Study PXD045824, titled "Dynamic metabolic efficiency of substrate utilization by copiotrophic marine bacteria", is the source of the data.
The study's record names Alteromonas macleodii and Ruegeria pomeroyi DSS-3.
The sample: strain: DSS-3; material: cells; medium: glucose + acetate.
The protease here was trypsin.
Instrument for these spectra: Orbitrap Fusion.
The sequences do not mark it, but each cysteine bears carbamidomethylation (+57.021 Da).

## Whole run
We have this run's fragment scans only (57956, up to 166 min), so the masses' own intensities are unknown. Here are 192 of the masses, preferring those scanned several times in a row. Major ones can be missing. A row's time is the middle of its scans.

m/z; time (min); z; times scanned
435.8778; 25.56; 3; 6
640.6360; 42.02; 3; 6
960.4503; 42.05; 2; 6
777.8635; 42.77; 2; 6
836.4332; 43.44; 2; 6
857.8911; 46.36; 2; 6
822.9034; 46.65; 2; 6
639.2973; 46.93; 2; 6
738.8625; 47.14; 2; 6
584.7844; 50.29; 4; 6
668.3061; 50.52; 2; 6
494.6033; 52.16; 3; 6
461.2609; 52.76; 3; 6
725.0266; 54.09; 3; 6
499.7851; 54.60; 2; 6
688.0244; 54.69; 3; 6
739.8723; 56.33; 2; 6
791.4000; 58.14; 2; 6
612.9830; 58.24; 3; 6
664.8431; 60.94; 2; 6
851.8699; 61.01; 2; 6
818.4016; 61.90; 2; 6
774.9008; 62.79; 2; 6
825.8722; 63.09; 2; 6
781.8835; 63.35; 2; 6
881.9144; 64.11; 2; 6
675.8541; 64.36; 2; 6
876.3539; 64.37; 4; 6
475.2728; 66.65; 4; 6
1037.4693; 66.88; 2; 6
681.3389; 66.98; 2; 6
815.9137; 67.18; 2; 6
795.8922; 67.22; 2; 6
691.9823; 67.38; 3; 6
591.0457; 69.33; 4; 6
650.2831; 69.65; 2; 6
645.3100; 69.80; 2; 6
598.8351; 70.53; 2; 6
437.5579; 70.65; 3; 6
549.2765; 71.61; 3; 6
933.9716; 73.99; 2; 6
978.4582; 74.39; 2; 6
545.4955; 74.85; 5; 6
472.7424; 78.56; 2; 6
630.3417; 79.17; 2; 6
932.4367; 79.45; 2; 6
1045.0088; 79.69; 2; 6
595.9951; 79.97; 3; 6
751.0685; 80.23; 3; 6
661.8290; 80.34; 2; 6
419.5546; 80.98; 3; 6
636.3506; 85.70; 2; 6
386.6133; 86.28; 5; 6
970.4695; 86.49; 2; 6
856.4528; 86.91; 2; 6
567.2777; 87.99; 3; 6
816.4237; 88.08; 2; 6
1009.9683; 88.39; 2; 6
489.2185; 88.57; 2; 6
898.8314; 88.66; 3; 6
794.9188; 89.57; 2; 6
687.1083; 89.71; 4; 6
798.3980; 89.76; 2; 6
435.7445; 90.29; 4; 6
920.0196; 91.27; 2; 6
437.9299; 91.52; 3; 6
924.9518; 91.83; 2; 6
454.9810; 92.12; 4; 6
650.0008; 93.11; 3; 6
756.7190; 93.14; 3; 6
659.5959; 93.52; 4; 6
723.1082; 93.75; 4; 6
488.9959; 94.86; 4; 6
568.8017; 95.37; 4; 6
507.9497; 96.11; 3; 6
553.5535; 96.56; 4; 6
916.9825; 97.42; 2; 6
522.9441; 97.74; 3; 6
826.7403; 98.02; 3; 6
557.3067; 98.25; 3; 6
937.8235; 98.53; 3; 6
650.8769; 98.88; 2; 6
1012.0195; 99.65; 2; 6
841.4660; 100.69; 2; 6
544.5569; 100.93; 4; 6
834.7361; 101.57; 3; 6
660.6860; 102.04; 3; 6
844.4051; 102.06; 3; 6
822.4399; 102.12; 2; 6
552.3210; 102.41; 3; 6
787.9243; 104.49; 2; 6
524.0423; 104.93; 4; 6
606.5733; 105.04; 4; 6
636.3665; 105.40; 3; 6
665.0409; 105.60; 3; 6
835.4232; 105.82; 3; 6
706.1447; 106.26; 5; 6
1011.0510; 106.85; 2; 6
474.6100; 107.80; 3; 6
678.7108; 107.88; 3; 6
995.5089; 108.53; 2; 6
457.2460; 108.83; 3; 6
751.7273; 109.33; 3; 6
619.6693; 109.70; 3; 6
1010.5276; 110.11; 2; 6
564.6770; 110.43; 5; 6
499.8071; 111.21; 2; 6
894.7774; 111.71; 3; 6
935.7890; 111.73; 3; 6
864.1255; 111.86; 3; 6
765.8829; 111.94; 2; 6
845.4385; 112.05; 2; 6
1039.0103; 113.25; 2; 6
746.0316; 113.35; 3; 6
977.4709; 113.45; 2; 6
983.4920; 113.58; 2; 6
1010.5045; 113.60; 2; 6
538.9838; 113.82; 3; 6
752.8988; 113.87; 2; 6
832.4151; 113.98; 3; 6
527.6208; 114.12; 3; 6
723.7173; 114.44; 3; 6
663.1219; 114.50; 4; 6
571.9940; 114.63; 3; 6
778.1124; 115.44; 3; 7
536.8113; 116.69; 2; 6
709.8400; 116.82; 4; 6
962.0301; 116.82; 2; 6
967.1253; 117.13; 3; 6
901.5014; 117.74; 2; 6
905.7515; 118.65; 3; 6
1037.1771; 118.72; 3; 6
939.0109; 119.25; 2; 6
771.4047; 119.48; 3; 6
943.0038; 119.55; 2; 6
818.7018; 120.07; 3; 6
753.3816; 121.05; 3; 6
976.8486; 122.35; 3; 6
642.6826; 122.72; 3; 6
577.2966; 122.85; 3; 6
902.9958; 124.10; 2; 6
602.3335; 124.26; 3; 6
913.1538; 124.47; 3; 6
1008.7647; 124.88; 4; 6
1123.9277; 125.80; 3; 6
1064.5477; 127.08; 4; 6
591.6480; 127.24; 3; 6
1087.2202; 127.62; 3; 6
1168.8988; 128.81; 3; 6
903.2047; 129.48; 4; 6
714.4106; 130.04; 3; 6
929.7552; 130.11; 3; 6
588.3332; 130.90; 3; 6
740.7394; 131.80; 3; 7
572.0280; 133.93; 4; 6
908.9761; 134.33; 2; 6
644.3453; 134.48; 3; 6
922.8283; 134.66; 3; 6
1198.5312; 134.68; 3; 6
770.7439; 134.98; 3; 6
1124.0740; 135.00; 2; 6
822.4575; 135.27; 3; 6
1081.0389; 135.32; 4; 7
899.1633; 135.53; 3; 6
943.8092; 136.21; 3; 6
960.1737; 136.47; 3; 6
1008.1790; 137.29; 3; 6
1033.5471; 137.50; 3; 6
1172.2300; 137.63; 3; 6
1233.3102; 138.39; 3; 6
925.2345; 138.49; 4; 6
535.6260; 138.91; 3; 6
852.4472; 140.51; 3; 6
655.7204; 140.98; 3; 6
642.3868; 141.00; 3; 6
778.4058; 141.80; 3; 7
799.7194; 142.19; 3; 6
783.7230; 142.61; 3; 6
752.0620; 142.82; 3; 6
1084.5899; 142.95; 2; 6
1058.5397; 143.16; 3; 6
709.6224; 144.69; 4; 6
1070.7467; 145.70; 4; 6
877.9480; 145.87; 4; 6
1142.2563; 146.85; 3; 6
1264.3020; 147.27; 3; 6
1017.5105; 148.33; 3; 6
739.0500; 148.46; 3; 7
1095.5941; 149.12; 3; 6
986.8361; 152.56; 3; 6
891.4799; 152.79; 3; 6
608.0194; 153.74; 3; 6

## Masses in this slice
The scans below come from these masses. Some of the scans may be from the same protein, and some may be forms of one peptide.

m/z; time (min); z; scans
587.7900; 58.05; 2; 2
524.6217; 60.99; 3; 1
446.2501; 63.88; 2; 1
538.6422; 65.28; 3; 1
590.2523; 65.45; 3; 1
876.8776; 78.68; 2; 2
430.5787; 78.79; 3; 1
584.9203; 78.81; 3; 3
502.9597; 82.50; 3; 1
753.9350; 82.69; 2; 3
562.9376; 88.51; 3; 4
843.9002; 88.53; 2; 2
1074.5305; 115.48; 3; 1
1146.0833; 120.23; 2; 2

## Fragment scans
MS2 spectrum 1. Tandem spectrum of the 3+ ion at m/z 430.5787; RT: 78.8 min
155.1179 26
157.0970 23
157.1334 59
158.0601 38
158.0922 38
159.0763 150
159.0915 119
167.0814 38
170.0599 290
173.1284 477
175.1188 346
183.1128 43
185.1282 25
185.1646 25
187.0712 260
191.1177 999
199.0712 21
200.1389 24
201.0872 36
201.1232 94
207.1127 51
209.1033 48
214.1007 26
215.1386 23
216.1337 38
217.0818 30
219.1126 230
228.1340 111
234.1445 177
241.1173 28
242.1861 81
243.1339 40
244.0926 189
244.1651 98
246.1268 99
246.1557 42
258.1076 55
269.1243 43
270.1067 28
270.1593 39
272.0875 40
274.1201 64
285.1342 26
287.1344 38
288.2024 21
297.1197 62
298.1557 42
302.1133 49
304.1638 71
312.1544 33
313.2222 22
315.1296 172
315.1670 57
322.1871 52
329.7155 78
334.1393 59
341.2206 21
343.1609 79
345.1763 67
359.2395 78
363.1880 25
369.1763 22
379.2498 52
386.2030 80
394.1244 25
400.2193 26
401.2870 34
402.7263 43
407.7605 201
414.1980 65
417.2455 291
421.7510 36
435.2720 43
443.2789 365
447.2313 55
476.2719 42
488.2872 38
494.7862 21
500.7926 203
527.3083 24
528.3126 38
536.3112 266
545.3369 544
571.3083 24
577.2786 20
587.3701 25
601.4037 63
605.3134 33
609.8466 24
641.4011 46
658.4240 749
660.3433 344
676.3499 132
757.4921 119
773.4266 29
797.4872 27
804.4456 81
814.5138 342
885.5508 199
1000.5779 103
Assignment: AFADAGVLKLER, probability 99%
Protein: Gamma-glutamyltranspeptidase, putative (SPO3411, Q5LN01)
Ions assigned: internal GV 157.0970, y1-17 158.0922, internal AD-28 159.0763, y1 175.1188, internal AD 187.0712, a2 191.1177, internal LE-28 215.1386, b2 219.1126, internal AGV 228.1340, internal LK 242.1861, internal LE 243.1339, internal DAG 244.0926, internal ADA 258.1076, y2-17 287.1344, y2 304.1638, internal ADAG 315.1296, y5^2 329.7155, internal FAD 334.1393, internal AGVL 341.2206, internal DAGV 343.1609, y6^2 379.2498, y3-17 400.2193, y7^2 407.7605, y3 417.2455, y8^2 443.2789, y9^2 500.7926, y10-18^2 527.3083, y4-17 528.3126, y10^2 536.3112, y4 545.3369, y11^2 609.8466, y5-17 641.4011, y5 658.4240, y6 757.4921, y7-17 797.4872, y7 814.5138, y8 885.5508, y9 1000.5779
Probably mixed in: WKTDEAAIKAELESK [z=4] - y2 234.1445, y3 363.1880, y4 476.2719, y5 605.3134, y6 676.3499, y7 804.4456

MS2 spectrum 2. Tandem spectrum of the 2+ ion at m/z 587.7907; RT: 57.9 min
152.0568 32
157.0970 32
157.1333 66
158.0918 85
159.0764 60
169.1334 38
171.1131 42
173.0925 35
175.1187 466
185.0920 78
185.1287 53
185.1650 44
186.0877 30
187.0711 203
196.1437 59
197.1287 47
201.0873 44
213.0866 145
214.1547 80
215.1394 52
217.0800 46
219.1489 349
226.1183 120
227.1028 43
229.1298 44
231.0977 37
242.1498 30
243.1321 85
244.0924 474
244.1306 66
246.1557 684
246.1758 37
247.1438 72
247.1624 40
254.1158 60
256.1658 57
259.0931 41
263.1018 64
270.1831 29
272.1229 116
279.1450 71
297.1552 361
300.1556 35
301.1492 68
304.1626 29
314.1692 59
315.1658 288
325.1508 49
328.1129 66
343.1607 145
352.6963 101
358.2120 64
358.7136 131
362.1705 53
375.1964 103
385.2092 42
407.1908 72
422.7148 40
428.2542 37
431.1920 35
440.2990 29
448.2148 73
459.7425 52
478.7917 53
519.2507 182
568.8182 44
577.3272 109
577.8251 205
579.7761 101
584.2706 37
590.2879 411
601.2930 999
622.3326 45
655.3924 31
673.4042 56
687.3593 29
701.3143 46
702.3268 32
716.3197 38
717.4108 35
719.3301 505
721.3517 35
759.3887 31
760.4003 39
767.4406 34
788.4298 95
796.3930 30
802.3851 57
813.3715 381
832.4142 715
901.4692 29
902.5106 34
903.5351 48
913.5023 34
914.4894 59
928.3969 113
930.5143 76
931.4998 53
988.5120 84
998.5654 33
Assignment: ADGVLEAASDAR, probability 99%
Protein: Gamma-glutamyltranspeptidase, putative (SPO3411, Q5LN01)
Ions assigned: y1-17 158.0918, a2 159.0764, y1 175.1187, b2 187.0711, y2-17 229.1298, b3 244.0924, y2 246.1557, internal GVL 270.1831, internal DGV 272.1229, internal LEA 314.1692, a4 315.1658, b4-18 325.1508, b4 343.1607, internal DGVL 385.2092, y4-17 431.1920, y4 448.2148, y5 519.2507, y6 590.2879, y7-18 701.3143, y7 719.3301, y8 832.4142, y10 988.5120

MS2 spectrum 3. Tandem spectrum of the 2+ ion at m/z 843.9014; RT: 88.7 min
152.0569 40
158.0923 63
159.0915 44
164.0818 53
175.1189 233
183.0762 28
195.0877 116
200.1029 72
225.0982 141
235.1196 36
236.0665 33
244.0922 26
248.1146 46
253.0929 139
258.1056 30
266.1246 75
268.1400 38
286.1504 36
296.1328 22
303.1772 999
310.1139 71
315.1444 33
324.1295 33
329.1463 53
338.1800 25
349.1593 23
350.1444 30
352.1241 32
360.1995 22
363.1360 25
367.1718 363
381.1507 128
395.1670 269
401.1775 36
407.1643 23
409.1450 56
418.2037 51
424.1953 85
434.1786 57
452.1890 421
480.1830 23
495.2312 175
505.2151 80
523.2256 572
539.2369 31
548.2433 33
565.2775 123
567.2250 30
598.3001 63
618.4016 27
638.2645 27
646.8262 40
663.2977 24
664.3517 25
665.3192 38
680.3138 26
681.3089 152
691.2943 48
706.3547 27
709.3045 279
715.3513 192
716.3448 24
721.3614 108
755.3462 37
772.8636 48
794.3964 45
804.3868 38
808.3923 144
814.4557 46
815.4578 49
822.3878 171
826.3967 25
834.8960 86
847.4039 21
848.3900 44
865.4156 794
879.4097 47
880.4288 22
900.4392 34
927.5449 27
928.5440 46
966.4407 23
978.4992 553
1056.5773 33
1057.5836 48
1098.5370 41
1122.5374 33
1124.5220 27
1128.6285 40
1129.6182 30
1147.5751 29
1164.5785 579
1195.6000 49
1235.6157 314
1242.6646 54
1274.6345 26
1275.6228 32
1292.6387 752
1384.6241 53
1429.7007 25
Assignment: AADHGAWLGSGVFDGAR, probability 99%
Protein: Probable branched-chain-amino-acid aminotransferase (SPO0388, Q5LXH5)
Ions assigned: y1-17 158.0923, imm(W) 159.0915, y1 175.1189, internal HG 195.0877, internal DH-28 225.0982, internal DGA 244.0922, internal DH 253.0929, b3 258.1056, internal HGA 266.1246, y3-17 286.1504, y3 303.1772, internal DHG 310.1139, internal GAW 315.1444, internal ADH 324.1295, a4 367.1718, internal ADHG 381.1507, b4 395.1670, y4-17 401.1775, y4 418.2037, a5 424.1953, b5-18 434.1786, b5 452.1890, a6 495.2312, b6-18 505.2151, b6 523.2256, y5-17 548.2433, y5 565.2775, y13^2 646.8262, a7 681.3089, b7-18 691.2943, b7 709.3045, y14^2 715.3513, y7 721.3614, y15^2 772.8636, a8 794.3964, y8 808.3923, b8 822.3878, precursor-18^2 834.8960, y9-18 847.4039, y9-17 848.3900, y9 865.4156, b9 879.4097, b10 966.4407, y10 978.4992, b12 1122.5374, y11 1164.5785, y12 1235.6157, y13-18 1274.6345, y13 1292.6387, b14 1384.6241, y14 1429.7007

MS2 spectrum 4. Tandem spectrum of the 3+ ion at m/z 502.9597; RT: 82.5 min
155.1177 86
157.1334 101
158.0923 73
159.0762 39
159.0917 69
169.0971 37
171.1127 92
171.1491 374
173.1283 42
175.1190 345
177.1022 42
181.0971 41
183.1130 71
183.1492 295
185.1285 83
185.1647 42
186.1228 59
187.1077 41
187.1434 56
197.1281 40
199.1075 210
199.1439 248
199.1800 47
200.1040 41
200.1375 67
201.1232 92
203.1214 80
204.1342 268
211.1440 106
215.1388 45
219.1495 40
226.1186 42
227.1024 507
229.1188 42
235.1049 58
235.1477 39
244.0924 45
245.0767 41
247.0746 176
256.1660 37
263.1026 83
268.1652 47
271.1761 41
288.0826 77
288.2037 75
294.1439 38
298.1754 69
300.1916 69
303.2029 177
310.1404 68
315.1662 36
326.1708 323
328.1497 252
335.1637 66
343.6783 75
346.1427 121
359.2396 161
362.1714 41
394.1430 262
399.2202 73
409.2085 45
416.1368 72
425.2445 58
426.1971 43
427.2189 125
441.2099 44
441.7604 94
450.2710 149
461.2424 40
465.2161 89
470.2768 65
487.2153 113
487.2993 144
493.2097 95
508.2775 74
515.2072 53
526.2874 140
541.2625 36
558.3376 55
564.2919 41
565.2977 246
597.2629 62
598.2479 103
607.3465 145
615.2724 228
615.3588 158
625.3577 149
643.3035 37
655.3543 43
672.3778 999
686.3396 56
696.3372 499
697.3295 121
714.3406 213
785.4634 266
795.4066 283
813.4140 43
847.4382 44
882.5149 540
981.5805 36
Assignment: VVTPEVPLGGAQAIR, probability 99%
Protein: Gamma-glutamyltranspeptidase, putative (SPO3411, Q5LN01)
Ions assigned: y1-17 158.0923, a2 171.1491, y1 175.1190, b2 199.1439, internal PLG 268.1652, y2-17 271.1761, y2 288.2037, internal VTP 298.1754, b3 300.1916, internal TPE-18 310.1404, internal PEV 326.1708, internal TPE 328.1497, y3 359.2396, internal VTPE 427.2189, y9^2 441.7604, y4-17 470.2768, y4 487.2993, b5-18 508.2775, b5 526.2874, y5 558.3376, b6-18 607.3465, y6 615.3588, b6 625.3577, y7-17 655.3543, y7 672.3778, y8 785.4634, y9 882.5149, y10 981.5805
Probably mixed in: AKDGDQVVMDFVGK [z=3] - b2 200.1375, y2 204.1342, y3 303.2029, b3 315.1662, y4 450.2710, b5 487.2153, y5 565.2977, b6 615.2724, y6 696.3372, b7 714.3406, y7 795.4066, b8 813.4140

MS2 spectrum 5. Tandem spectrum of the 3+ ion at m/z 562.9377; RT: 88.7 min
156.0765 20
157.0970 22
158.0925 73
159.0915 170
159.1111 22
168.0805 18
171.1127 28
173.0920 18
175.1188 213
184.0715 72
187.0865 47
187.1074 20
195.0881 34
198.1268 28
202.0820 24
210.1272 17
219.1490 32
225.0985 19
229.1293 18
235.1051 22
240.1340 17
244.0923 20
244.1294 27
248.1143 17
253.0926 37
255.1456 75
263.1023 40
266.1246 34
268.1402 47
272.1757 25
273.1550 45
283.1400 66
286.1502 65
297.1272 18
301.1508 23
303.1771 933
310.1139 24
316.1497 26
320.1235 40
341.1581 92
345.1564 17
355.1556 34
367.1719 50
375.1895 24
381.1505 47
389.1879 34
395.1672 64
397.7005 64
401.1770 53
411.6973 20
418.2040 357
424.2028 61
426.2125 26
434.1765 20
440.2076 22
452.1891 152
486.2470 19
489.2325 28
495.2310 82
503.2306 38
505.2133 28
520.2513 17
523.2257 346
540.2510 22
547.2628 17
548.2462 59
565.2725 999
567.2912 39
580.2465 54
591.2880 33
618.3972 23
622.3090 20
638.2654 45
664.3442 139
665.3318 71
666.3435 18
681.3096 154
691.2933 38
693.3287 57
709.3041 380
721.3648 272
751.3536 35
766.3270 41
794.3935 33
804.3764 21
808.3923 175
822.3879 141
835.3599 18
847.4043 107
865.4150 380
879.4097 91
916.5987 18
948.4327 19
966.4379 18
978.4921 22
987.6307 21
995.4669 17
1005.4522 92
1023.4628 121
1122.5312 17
Same neutral mass as scan 3, in a different charge state and at about the same time. The peaks in common include that scan's y1, y3, y4, y5, y7, y8, y9 and y10.
Assignment: AADHGAWLGSGVFDGAR, probability 99%
Protein: Probable branched-chain-amino-acid aminotransferase (SPO0388, Q5LXH5)
Ions assigned: internal GV 157.0970, y1-17 158.0925, imm(W) 159.0915, internal LG 171.1127, y1 175.1188, internal GSG-18 184.0715, internal HG 195.0881, internal GSG 202.0820, internal DH-28 225.0985, y2-17 229.1293, internal FD-28 235.1051, internal DGA 244.0923, internal SGV 244.1294, internal DH 253.0926, internal FD 263.1023, internal HGA 266.1246, y5^2 283.1400, y3-17 286.1502, internal GSGV 301.1508, y3 303.1771, internal DHG 310.1139, internal FDG 320.1235, b7^2 355.1556, a4 367.1719, internal ADHG 381.1505, b4 395.1672, y4-17 401.1770, b8^2 411.6973, y4 418.2040, y9-18^2 424.2028, b5-18 434.1765, b9^2 440.2076, b5 452.1891, a6 495.2310, b11-18^2 503.2306, b6-18 505.2133, b6 523.2257, y5-18 547.2628, y5-17 548.2462, y5 565.2725, y6 664.3442, a7 681.3096, b7-18 691.2933, b7 709.3041, y7 721.3648, a8 794.3935, b8-18 804.3764, y8 808.3923, b8 822.3879, y9-18 847.4043, y9 865.4150, b9 879.4097, b10-18 948.4327, b10 966.4379, y10 978.4921, a11 995.4669, b11-18 1005.4522, b11 1023.4628, b12 1122.5312

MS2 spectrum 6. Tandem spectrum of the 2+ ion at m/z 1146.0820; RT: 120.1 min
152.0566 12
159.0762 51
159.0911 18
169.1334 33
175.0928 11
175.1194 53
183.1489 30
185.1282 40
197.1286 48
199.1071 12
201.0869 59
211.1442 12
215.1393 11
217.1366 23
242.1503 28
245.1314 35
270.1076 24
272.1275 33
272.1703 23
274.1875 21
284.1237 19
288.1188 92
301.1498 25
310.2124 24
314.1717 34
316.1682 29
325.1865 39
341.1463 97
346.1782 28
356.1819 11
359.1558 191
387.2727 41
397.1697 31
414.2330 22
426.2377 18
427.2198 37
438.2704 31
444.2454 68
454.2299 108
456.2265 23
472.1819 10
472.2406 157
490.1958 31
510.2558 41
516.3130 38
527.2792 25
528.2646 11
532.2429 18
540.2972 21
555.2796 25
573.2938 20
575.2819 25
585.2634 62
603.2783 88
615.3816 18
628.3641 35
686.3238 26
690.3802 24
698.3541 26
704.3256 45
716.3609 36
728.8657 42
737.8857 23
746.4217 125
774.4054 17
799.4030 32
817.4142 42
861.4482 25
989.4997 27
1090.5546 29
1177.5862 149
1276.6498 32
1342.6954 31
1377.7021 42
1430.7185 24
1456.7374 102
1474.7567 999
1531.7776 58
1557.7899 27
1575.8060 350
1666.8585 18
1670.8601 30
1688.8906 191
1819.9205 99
Assignment: SAEALMLTPTVSTQDMVEIVR, probability 99%
Protein: Probable branched-chain-amino-acid aminotransferase (SPO0388, Q5LXH5)
Ions assigned: b2 159.0762, y1 175.1194, internal AL 185.1282, internal LT-18 197.1286, internal TP 199.1071, internal AE 201.0869, internal LT 215.1393, internal LM-28 217.1366, internal LM 245.1314, b3-18 270.1076, y2 274.1875, b3 288.1188, internal EAL 314.1717, internal ALM 316.1682, b4-18 341.1463, internal MLT 346.1782, b4 359.1558, y3 387.2727, a5 444.2454, b5-18 454.2299, b5 472.2406, y4 516.3130, a6 575.2819, b6-18 585.2634, b6 603.2783, y5 615.3816, b7-18 698.3541, b7 716.3609, y13^2 737.8857, y6 746.4217, b8-18 799.4030, b8 817.4142, y7 861.4482, y8 989.4997, y9 1090.5546, y10 1177.5862, y11 1276.6498, y12 1377.7021, b14 1430.7185, y13-18 1456.7374, y13 1474.7567, y14-18 1557.7899, y14 1575.8060, y15-18 1670.8601, y15 1688.8906, y16 1819.9205

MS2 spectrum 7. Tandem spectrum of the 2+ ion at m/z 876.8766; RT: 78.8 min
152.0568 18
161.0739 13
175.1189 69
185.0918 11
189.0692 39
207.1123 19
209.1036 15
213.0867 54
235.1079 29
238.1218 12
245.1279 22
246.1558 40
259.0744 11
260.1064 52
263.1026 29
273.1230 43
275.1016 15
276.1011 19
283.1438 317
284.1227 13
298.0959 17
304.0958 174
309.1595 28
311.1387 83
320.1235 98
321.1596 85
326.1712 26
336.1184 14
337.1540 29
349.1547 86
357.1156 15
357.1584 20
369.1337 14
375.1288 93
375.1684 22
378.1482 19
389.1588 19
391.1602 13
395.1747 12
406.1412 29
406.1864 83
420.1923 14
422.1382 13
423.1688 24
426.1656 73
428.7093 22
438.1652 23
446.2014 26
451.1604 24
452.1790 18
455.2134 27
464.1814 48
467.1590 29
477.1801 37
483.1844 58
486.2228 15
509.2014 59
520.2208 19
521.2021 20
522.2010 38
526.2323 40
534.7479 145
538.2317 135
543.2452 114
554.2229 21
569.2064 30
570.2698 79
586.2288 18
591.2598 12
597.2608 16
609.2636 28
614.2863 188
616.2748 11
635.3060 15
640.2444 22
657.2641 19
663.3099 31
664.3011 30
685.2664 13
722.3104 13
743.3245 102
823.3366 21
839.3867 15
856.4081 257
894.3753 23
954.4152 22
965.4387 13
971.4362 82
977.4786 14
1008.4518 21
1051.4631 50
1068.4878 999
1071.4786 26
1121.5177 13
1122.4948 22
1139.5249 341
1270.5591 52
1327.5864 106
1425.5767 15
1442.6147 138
Assignment: YFDGMAPDLEAHCAR, probability 99%
Protein: Probable branched-chain-amino-acid aminotransferase (SPO0388, Q5LXH5)
Ions assigned: internal GM-28 161.0739, y1 175.1189, internal PD-28 185.0918, internal GM 189.0692, internal AH 209.1036, internal PD 213.0867, internal FD-28 235.1079, y2 246.1558, internal GMA 260.1064, internal FD 263.1026, a2 283.1438, internal APD 284.1227, internal HC 298.0959, internal DGM 304.0958, b2 311.1387, internal FDG 320.1235, internal PDL 326.1712, internal GMAP 357.1584, internal AHC 369.1337, y3-17 389.1588, y3 406.1864, y7-17^2 420.1923, b3 426.1656, y7^2 428.7093, internal PDLE 455.2134, b4 483.1844, y8^2 486.2228, y9-17^2 526.2323, y9^2 534.7479, y4 543.2452, y10^2 570.2698, y5-17 597.2608, y5 614.2863, internal PDLEAH 663.3099, y12^2 664.3011, b6 685.2664, y6 743.3245, y7-17 839.3867, y7 856.4081, y8-17 954.4152, y8 971.4362, y9-17 1051.4631, y9 1068.4878, y10-18 1121.5177, y10-17 1122.4948, y10 1139.5249, y11 1270.5591, y12 1327.5864, y13-17 1425.5767, y13 1442.6147

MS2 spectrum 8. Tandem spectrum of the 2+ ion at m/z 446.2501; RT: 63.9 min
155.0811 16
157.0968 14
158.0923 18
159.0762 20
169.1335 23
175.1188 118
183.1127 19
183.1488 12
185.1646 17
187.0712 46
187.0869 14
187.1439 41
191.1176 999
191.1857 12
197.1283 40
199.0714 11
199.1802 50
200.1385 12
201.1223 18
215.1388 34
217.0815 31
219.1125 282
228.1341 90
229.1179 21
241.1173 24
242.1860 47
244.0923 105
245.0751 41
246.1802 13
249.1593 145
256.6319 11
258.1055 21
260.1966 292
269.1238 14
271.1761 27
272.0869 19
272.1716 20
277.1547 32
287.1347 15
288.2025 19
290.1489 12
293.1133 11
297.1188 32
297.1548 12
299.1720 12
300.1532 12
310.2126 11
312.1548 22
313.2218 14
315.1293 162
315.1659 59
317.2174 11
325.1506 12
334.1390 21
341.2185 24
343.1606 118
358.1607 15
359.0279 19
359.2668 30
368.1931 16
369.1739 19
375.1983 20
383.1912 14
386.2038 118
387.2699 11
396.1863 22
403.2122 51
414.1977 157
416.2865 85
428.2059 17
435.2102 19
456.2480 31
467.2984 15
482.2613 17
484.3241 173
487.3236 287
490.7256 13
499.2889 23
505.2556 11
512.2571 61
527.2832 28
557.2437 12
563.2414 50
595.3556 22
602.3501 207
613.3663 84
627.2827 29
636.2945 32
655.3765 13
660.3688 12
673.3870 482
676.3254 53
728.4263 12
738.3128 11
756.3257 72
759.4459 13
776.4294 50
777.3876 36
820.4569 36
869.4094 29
Against scan 1, the neutral mass is about 398.23 Da lighter. Shared peaks include scan 1's b2. Shifted by that mass: scan 1's y5 to 260.1966 (y2 here), y6 to 359.2668 (y3 here), y7 to 416.2865 (y4 here), y8 to 487.3236 (y5 here), y9 to 602.3501 (y6 here).
Assignment: AFADAGVLK, probability 99%
Protein: Gamma-glutamyltranspeptidase, putative (SPO3411, Q5LN01)
Ions assigned: internal GV 157.0968, internal AD-28 159.0762, internal AD 187.0712, a2 191.1176, b2 219.1125, internal AGV 228.1341, y2-18 242.1860, internal DAG 244.0923, y2 260.1966, b3 290.1489, internal ADAG 315.1293, internal FAD 334.1390, internal AGVL 341.2185, internal DAGV 343.1606, y3 359.2668, y4 416.2865, y5 487.3236, y6 602.3501, y7-18 655.3765, y7 673.3870, y8 820.4569

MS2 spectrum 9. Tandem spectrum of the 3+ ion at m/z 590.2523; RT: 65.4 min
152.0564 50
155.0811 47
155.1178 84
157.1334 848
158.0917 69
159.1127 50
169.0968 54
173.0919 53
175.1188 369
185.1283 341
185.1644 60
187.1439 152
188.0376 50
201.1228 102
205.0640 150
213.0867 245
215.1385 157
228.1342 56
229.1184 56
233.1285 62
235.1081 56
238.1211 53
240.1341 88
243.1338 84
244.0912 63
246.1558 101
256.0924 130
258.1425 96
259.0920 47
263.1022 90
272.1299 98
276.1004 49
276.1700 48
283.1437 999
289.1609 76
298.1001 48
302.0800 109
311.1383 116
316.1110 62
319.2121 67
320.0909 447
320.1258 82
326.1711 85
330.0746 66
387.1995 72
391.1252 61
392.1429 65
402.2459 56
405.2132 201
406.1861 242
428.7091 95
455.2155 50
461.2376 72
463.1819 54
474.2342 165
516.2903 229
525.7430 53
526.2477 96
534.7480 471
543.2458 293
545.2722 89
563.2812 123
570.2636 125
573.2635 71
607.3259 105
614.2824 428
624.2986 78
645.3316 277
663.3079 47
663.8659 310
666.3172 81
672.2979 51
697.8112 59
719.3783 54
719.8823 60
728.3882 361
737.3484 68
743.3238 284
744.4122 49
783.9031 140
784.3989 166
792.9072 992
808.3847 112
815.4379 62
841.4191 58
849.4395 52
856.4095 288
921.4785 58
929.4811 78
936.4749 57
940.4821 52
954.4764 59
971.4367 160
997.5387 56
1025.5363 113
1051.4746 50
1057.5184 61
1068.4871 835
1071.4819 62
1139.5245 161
Against scan 7, this peptide measures about 16.00 Da heavier. The peaks in common include scan 7's y6, y7, y7^2, y8, y9, y9^2, y10 and y10^2. Shifted by that mass, divided by the ion's charge: that scan's y12^2 to 672.2979.
Assignment: YFDGM[+15.9949]APDLEAHCAR, probability 99%
Protein: Probable branched-chain-amino-acid aminotransferase (SPO0388, Q5LXH5)
Ions assigned: y1-17 158.0917, y1 175.1188, y2 246.1558, y4^2 272.1299, internal GM[+15.9949]A 276.1004, a2 283.1437, b2 311.1383, internal DGM[+15.9949] 320.0909, internal FDG 320.1258, internal PDL 326.1711, internal DGM[+15.9949]A 391.1252, y3 406.1861, y7^2 428.7091, internal PDLE 455.2155, y9-18^2 525.7430, internal PDLEA 526.2477, y9^2 534.7480, y4 543.2458, y10^2 570.2636, y5 614.2824, internal PDLEAH 663.3079, y12^2 672.2979, y6 743.3238, y7 856.4095, y8 971.4367, y9 1068.4871, y10 1139.5245
Probably mixed in: ALEELRQGGAVENLNR [z=3] - b2 185.1283, y2 289.1609, y3 402.2459, y4 516.2903, y5 645.3316, y7 815.4379, y9 929.4811, b10 1025.5363

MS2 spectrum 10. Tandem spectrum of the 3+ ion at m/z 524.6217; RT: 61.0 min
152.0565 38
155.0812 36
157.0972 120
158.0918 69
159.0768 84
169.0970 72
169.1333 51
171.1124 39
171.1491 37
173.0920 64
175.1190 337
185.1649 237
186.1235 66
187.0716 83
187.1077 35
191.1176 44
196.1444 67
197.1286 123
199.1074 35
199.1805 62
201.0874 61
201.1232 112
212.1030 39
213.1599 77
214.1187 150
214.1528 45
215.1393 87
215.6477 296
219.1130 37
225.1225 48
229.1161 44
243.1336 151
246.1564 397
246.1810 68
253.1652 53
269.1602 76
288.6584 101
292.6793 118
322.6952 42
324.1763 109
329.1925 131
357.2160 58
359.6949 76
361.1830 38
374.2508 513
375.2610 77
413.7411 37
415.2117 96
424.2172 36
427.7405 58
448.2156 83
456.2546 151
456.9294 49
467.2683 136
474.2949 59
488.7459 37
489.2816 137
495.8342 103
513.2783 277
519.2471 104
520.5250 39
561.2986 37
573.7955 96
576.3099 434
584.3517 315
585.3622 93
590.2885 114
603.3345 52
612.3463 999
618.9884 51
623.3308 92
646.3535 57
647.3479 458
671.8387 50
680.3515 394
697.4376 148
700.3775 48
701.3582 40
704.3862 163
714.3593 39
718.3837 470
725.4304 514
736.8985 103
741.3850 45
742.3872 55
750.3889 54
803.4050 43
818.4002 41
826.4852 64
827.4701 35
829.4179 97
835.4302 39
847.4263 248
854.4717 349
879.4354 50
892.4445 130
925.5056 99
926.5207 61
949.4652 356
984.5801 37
Assignment: IRADGVLEAASDARK, probability 99%
Protein: Gamma-glutamyltranspeptidase, putative (SPO3411, Q5LN01)
Ions assigned: internal AS 159.0768, internal EA-28 173.0920, internal VL-28 185.1649, internal AD 187.0716, internal EA 201.0874, internal VL 213.1599, internal LE-28 215.1393, internal LE-18 225.1225, internal LE 243.1336, b2-17 253.1652, y5^2 288.6584, y6^2 324.1763, y7^2 359.6949, y3 374.2508, y8-18^2 415.2117, y8^2 424.2172, b8^2 427.7405, b4 456.2546, y4 489.2816, b5 513.2783, y5 576.3099, a6 584.3517, b6 612.3463, y6 647.3479, a7 697.4376, y7-18 700.3775, y7-17 701.3582, y7 718.3837, b7 725.4304, y8-18 829.4179, y8 847.4263, b8 854.4717, b9 925.5056
Probably mixed in: VGGMTEVEVK [z=2] - b2 157.0972, b3 214.1187, y2 246.1810, y4 474.2949, y5 603.3345, y6 704.3862, y8 892.4445, y9 949.4652

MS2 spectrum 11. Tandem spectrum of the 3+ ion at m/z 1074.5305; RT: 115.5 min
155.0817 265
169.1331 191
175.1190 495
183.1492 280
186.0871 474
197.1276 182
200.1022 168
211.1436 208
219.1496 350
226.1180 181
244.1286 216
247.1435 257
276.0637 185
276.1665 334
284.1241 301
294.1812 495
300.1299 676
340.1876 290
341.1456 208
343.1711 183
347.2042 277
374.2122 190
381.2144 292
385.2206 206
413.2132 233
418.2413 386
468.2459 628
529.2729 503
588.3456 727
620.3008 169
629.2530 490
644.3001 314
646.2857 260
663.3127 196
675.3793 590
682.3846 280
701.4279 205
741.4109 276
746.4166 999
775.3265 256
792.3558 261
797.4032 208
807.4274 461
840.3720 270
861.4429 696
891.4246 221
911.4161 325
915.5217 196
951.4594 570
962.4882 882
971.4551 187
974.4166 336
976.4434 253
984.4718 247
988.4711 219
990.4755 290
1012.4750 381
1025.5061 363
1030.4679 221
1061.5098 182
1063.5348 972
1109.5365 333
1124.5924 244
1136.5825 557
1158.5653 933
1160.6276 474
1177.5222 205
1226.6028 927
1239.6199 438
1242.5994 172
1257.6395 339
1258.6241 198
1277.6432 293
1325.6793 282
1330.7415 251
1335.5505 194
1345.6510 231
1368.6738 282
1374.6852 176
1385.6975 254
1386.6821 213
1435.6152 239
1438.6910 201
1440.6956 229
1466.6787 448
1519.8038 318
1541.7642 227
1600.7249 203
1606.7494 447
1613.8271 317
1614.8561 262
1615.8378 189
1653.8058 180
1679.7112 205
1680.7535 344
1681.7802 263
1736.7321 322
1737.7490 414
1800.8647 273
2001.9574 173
Assignment: no reliable match

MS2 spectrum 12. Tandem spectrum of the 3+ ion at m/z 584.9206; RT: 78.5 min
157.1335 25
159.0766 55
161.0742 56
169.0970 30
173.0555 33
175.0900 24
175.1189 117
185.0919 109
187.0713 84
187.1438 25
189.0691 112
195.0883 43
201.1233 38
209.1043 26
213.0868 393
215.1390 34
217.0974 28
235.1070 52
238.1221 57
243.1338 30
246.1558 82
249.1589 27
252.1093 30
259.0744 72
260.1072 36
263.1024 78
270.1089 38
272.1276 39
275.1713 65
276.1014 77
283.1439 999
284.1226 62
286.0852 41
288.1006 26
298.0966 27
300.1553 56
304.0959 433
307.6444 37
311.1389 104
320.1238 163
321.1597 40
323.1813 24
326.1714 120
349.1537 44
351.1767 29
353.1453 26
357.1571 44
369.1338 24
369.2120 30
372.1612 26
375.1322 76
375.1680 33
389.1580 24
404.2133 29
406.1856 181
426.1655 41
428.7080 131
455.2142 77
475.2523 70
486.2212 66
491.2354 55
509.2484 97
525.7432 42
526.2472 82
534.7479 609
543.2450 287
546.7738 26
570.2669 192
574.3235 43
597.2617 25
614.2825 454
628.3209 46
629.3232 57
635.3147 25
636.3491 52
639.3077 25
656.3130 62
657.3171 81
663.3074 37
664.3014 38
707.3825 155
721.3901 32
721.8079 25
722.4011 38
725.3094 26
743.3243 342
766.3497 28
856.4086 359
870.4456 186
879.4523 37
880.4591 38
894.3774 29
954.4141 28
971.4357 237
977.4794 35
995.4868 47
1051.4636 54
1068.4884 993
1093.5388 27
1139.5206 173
Same neutral mass as scan 7, at another charge and at about the same time. The peaks in common include that scan's y7^2, y8, y8^2, y9, y9^2, y10, y10^2 and y12^2.
Assignment: YFDGMAPDLEAHCAR, probability 99%
Protein: Probable branched-chain-amino-acid aminotransferase (SPO0388, Q5LXH5)
Ions assigned: internal GM-28 161.0742, internal AP 169.0970, internal DG 173.0555, y1 175.1189, internal PD-28 185.0919, internal GM 189.0691, internal AH 209.1043, internal PD 213.0868, internal LE-28 215.1390, internal FD-28 235.1070, internal LE 243.1338, y2 246.1558, internal GMA 260.1072, internal FD 263.1024, y4^2 272.1276, a2 283.1439, internal APD 284.1226, internal HC 298.0966, internal DGM 304.0959, y5^2 307.6444, b2 311.1389, internal FDG 320.1238, internal PDL 326.1714, internal GMAP 357.1571, internal AHC 369.1338, internal DGMA 375.1322, y3-17 389.1580, y3 406.1856, b3 426.1655, y7^2 428.7080, internal PDLE 455.2142, y8^2 486.2212, y9-18^2 525.7432, internal PDLEA 526.2472, y9^2 534.7479, y4 543.2450, y10^2 570.2669, y5-17 597.2617, y5 614.2825, internal PDLEAH 663.3074, y12^2 664.3014, y13^2 721.8079, y6-18 725.3094, y6 743.3243, y7 856.4086, y8-17 954.4141, y8 971.4357, y9-17 1051.4636, y9 1068.4884, y10 1139.5206

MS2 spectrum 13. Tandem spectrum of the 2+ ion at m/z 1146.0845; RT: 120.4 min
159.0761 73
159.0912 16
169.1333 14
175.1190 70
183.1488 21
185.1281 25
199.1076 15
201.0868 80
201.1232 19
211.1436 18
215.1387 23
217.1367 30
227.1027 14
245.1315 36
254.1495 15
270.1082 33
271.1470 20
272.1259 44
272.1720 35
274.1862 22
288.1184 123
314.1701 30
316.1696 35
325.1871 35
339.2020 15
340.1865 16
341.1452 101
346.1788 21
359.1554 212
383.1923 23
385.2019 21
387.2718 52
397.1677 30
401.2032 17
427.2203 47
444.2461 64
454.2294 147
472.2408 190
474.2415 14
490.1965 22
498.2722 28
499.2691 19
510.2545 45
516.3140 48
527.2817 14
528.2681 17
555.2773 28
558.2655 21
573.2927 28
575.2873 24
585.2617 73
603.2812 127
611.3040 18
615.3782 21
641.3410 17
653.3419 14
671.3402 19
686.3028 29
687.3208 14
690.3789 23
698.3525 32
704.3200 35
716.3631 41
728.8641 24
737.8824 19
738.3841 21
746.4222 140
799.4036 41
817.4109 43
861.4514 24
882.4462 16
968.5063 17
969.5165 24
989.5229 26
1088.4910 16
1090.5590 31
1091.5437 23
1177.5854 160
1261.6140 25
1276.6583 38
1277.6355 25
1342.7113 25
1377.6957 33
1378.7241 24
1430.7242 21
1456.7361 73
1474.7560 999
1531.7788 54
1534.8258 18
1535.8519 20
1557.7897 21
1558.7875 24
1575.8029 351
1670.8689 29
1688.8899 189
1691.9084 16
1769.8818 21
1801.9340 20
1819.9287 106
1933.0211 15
Same precursor as scan 6 and at about the same time. Recurring here: that scan's y10, y11, y12, y13, y13^2, y14, y15 and y16.
Assignment: SAEALMLTPTVSTQDMVEIVR, probability 99%
Protein: Probable branched-chain-amino-acid aminotransferase (SPO0388, Q5LXH5)
Ions assigned: b2 159.0761, y1 175.1190, internal AL 185.1281, internal TP 199.1076, internal AE 201.0868, internal TV 201.1232, internal LT 215.1387, internal LM-28 217.1367, internal LM 245.1315, b3-18 270.1082, internal AEA 272.1259, y2 274.1862, b3 288.1184, internal EAL 314.1701, internal ALM 316.1696, b4-18 341.1452, internal MLT 346.1788, b4 359.1554, y3 387.2718, a5 444.2461, b5-18 454.2294, b5 472.2408, y4 516.3140, a6 575.2873, b6 603.2812, y5 615.3782, b7-18 698.3525, b7 716.3631, y13^2 737.8824, y13^2 iso1 738.3841, y6 746.4222, b8-18 799.4036, b8 817.4109, y7 861.4514, y9 1090.5590, y10 1177.5854, y11 1276.6583, y12 1377.6957, b14 1430.7242, y13-18 1456.7361, y13 1474.7560, y14-18 1557.7897, y14-17 1558.7875, y14 1575.8029, y15-18 1670.8689, y15 1688.8899, y16-18 1801.9340, y16 1819.9287, y17 1933.0211

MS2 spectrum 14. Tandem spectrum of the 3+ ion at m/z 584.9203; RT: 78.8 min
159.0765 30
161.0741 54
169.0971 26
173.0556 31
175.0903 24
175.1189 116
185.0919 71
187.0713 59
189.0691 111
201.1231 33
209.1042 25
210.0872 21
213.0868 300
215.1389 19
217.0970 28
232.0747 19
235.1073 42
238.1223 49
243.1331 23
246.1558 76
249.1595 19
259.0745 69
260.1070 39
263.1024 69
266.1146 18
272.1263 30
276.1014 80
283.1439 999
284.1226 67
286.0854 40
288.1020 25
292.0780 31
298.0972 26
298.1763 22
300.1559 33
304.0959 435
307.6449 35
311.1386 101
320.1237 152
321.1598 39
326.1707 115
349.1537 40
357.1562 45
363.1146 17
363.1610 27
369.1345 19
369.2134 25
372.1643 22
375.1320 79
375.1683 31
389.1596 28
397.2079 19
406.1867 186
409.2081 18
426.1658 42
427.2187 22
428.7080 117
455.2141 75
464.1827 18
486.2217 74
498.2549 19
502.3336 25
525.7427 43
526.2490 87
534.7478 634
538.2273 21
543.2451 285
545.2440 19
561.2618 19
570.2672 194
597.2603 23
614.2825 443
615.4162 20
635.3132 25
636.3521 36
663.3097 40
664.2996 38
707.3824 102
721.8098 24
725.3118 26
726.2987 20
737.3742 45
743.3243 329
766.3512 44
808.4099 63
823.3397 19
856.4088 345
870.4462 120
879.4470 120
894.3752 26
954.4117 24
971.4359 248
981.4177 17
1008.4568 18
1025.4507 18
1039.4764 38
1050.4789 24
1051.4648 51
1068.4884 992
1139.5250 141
Same neutral mass as scan 7, in a different charge state and at about the same time. Shared peaks include scan 7's y7^2, y8, y8^2, y9, y9^2, y10, y10^2 and y12^2.
Assignment: YFDGMAPDLEAHCAR, probability 99%
Protein: Probable branched-chain-amino-acid aminotransferase (SPO0388, Q5LXH5)
Ions assigned: internal GM-28 161.0741, internal AP 169.0971, internal DG 173.0556, y1 175.1189, internal PD-28 185.0919, internal GM 189.0691, internal AH 209.1042, internal PD 213.0868, internal LE-28 215.1389, internal CA 232.0747, internal FD-28 235.1073, internal LE 243.1331, y2 246.1558, internal GMA 260.1070, internal FD 263.1024, y4^2 272.1263, a2 283.1439, internal APD 284.1226, internal HC 298.0972, internal DGM 304.0959, y5^2 307.6449, b2 311.1386, internal FDG 320.1237, internal PDL 326.1707, internal GMAP 357.1562, y6-18^2 363.1610, internal AHC 369.1345, y6^2 372.1643, internal DGMA 375.1320, y3-17 389.1596, internal APDL 397.2079, y3 406.1867, b3 426.1658, y7^2 428.7080, internal PDLE 455.2141, y8^2 486.2217, y9-18^2 525.7427, internal PDLEA 526.2490, y9^2 534.7478, y4 543.2451, y10-18^2 561.2618, y10^2 570.2672, y5-17 597.2603, y5 614.2825, internal PDLEAH 663.3097, y12^2 664.2996, y13^2 721.8098, y6-18 725.3118, y6-17 726.2987, y6 743.3243, y7 856.4088, y8-17 954.4117, y8 971.4359, y9-18 1050.4789, y9-17 1051.4648, y9 1068.4884, y10 1139.5250

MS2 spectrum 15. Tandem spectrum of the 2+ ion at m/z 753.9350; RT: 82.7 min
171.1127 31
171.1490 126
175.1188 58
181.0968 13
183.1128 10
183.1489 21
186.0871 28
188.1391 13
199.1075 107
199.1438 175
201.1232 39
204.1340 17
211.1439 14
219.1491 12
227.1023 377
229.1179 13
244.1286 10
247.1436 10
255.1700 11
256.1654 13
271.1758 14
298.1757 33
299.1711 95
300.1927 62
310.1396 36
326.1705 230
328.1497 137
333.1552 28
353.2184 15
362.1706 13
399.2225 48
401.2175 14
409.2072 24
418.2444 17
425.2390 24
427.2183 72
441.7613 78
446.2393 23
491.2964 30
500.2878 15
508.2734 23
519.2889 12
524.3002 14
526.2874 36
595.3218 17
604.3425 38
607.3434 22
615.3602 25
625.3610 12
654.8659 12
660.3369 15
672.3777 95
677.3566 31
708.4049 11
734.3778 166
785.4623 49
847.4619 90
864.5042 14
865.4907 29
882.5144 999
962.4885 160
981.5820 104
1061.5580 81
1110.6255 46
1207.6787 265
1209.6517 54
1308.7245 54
Same neutral mass as scan 4, in a different charge state and at about the same time. The peaks in common include that scan's b6, y1, y6, y7, y8, y9, y9^2 and y10.
Assignment: VVTPEVPLGGAQAIR, probability 99%
Protein: Gamma-glutamyltranspeptidase, putative (SPO3411, Q5LN01)
Ions assigned: internal LG 171.1127, a2 171.1490, y1 175.1188, internal TP-18 181.0968, internal VT-18 183.1128, internal PL-28 183.1489, internal GGA 186.0871, internal TP 199.1075, b2 199.1438, internal VT 201.1232, internal PL 211.1439, internal PE 227.1023, internal EV 229.1179, y2-17 271.1758, internal VTP 298.1757, internal LGGA 299.1711, b3 300.1927, internal TPE-18 310.1396, internal PEV 326.1705, internal TPE 328.1497, internal VTPE 427.2183, y9^2 441.7613, y10^2 491.2964, b5-18 508.2734, b5 526.2874, y12^2 604.3425, b6-18 607.3434, y6 615.3602, b6 625.3610, y13^2 654.8659, y7 672.3777, y8 785.4623, y9-17 865.4907, y9 882.5144, y10 981.5820, y11 1110.6255, y12 1207.6787, y13 1308.7245

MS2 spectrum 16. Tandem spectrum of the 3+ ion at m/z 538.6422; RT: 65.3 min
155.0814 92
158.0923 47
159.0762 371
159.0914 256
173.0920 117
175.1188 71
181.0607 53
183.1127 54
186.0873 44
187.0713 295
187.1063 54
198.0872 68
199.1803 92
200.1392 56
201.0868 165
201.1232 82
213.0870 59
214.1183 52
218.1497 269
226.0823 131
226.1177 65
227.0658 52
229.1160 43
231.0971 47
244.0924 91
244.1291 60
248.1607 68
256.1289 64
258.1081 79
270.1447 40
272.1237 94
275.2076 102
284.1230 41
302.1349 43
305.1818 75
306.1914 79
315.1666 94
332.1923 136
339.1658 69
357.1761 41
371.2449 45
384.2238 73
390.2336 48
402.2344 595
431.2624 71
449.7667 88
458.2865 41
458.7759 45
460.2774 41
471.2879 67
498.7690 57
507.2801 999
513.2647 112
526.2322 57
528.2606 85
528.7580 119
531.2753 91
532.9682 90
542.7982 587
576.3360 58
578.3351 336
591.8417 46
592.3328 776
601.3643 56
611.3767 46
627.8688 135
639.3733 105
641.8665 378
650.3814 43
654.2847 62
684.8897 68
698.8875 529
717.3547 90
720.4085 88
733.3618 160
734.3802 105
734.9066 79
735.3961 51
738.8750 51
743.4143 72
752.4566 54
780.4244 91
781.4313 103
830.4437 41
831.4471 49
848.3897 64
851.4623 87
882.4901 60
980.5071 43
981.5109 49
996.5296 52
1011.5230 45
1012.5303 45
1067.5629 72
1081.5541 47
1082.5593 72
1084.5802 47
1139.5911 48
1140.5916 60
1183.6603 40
Assignment: FRRPVLEDAVVNAK, probability 99%
Protein: Probable branched-chain-amino-acid aminotransferase (SPO0388, Q5LXH5)
Ions assigned: y2-18 200.1392, y2-17 201.1232, y2 218.1497, y3-17 315.1666, y3 332.1923, internal AVVN 384.2238, y4 431.2624, b7^2 449.7667, b3 460.2774, b8-17^2 498.7690, b8^2 507.2801, precursor-17^3 532.9682, b9^2 542.7982, b10^2 592.3328, y6 601.3643, b5-17 639.3733, b11^2 641.8665, b12^2 698.8875, b6-17 752.4566, b8-17 996.5296, b9-17 1067.5629, b9 1084.5802, b10 1183.6603
Probably mixed in: DAAEAATEAGFSVDKK [z=3] - b2 187.0713, b3 258.1081, y2 275.2076, y3 390.2336, y5 576.3360, y7 780.4244, y8 851.4623, y9 980.5071, y10 1081.5541

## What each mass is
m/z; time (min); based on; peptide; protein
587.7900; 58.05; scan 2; ADGVLEAASDAR; Gamma-glutamyltranspeptidase, putative (Q5LN01)
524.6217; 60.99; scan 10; IRADGVLEAASDARK; Gamma-glutamyltranspeptidase, putative (Q5LN01)
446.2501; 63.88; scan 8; AFADAGVLK; Gamma-glutamyltranspeptidase, putative (Q5LN01)
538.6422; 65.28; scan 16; FRRPVLEDAVVNAK; Probable branched-chain-amino-acid aminotransferase (Q5LXH5)
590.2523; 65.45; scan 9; YFDGM[+15.9949]APDLEAHCAR; Probable branched-chain-amino-acid aminotransferase (Q5LXH5)
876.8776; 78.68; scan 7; YFDGMAPDLEAHCAR; Probable branched-chain-amino-acid aminotransferase (Q5LXH5)
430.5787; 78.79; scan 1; AFADAGVLKLER; Gamma-glutamyltranspeptidase, putative (Q5LN01)
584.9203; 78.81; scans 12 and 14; YFDGMAPDLEAHCAR; Probable branched-chain-amino-acid aminotransferase (Q5LXH5)
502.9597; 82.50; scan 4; VVTPEVPLGGAQAIR; Gamma-glutamyltranspeptidase, putative (Q5LN01)
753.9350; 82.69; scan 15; VVTPEVPLGGAQAIR; Gamma-glutamyltranspeptidase, putative (Q5LN01)
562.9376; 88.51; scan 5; AADHGAWLGSGVFDGAR; Probable branched-chain-amino-acid aminotransferase (Q5LXH5)
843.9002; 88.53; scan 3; AADHGAWLGSGVFDGAR; Probable branched-chain-amino-acid aminotransferase (Q5LXH5)
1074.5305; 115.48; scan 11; unlabelled; -
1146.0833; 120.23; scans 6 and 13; SAEALMLTPTVSTQDMVEIVR; Probable branched-chain-amino-acid aminotransferase (Q5LXH5)

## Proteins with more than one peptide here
- Scans 1, 2, 4, 8, 10 and 15: 5 peptides of Gamma-glutamyltranspeptidase, putative (SPO3411, Q5LN01). These scans cover residues 461-472 and 489-518 of its 525 residues.
- Scans 3, 5, 6, 7, 9, 12, 13, 14 and 16: 4 peptides of Probable branched-chain-amino-acid aminotransferase (SPO0388, Q5LXH5). These scans cover residues 25-56, 60-80 and 140-153 of its 287 residues.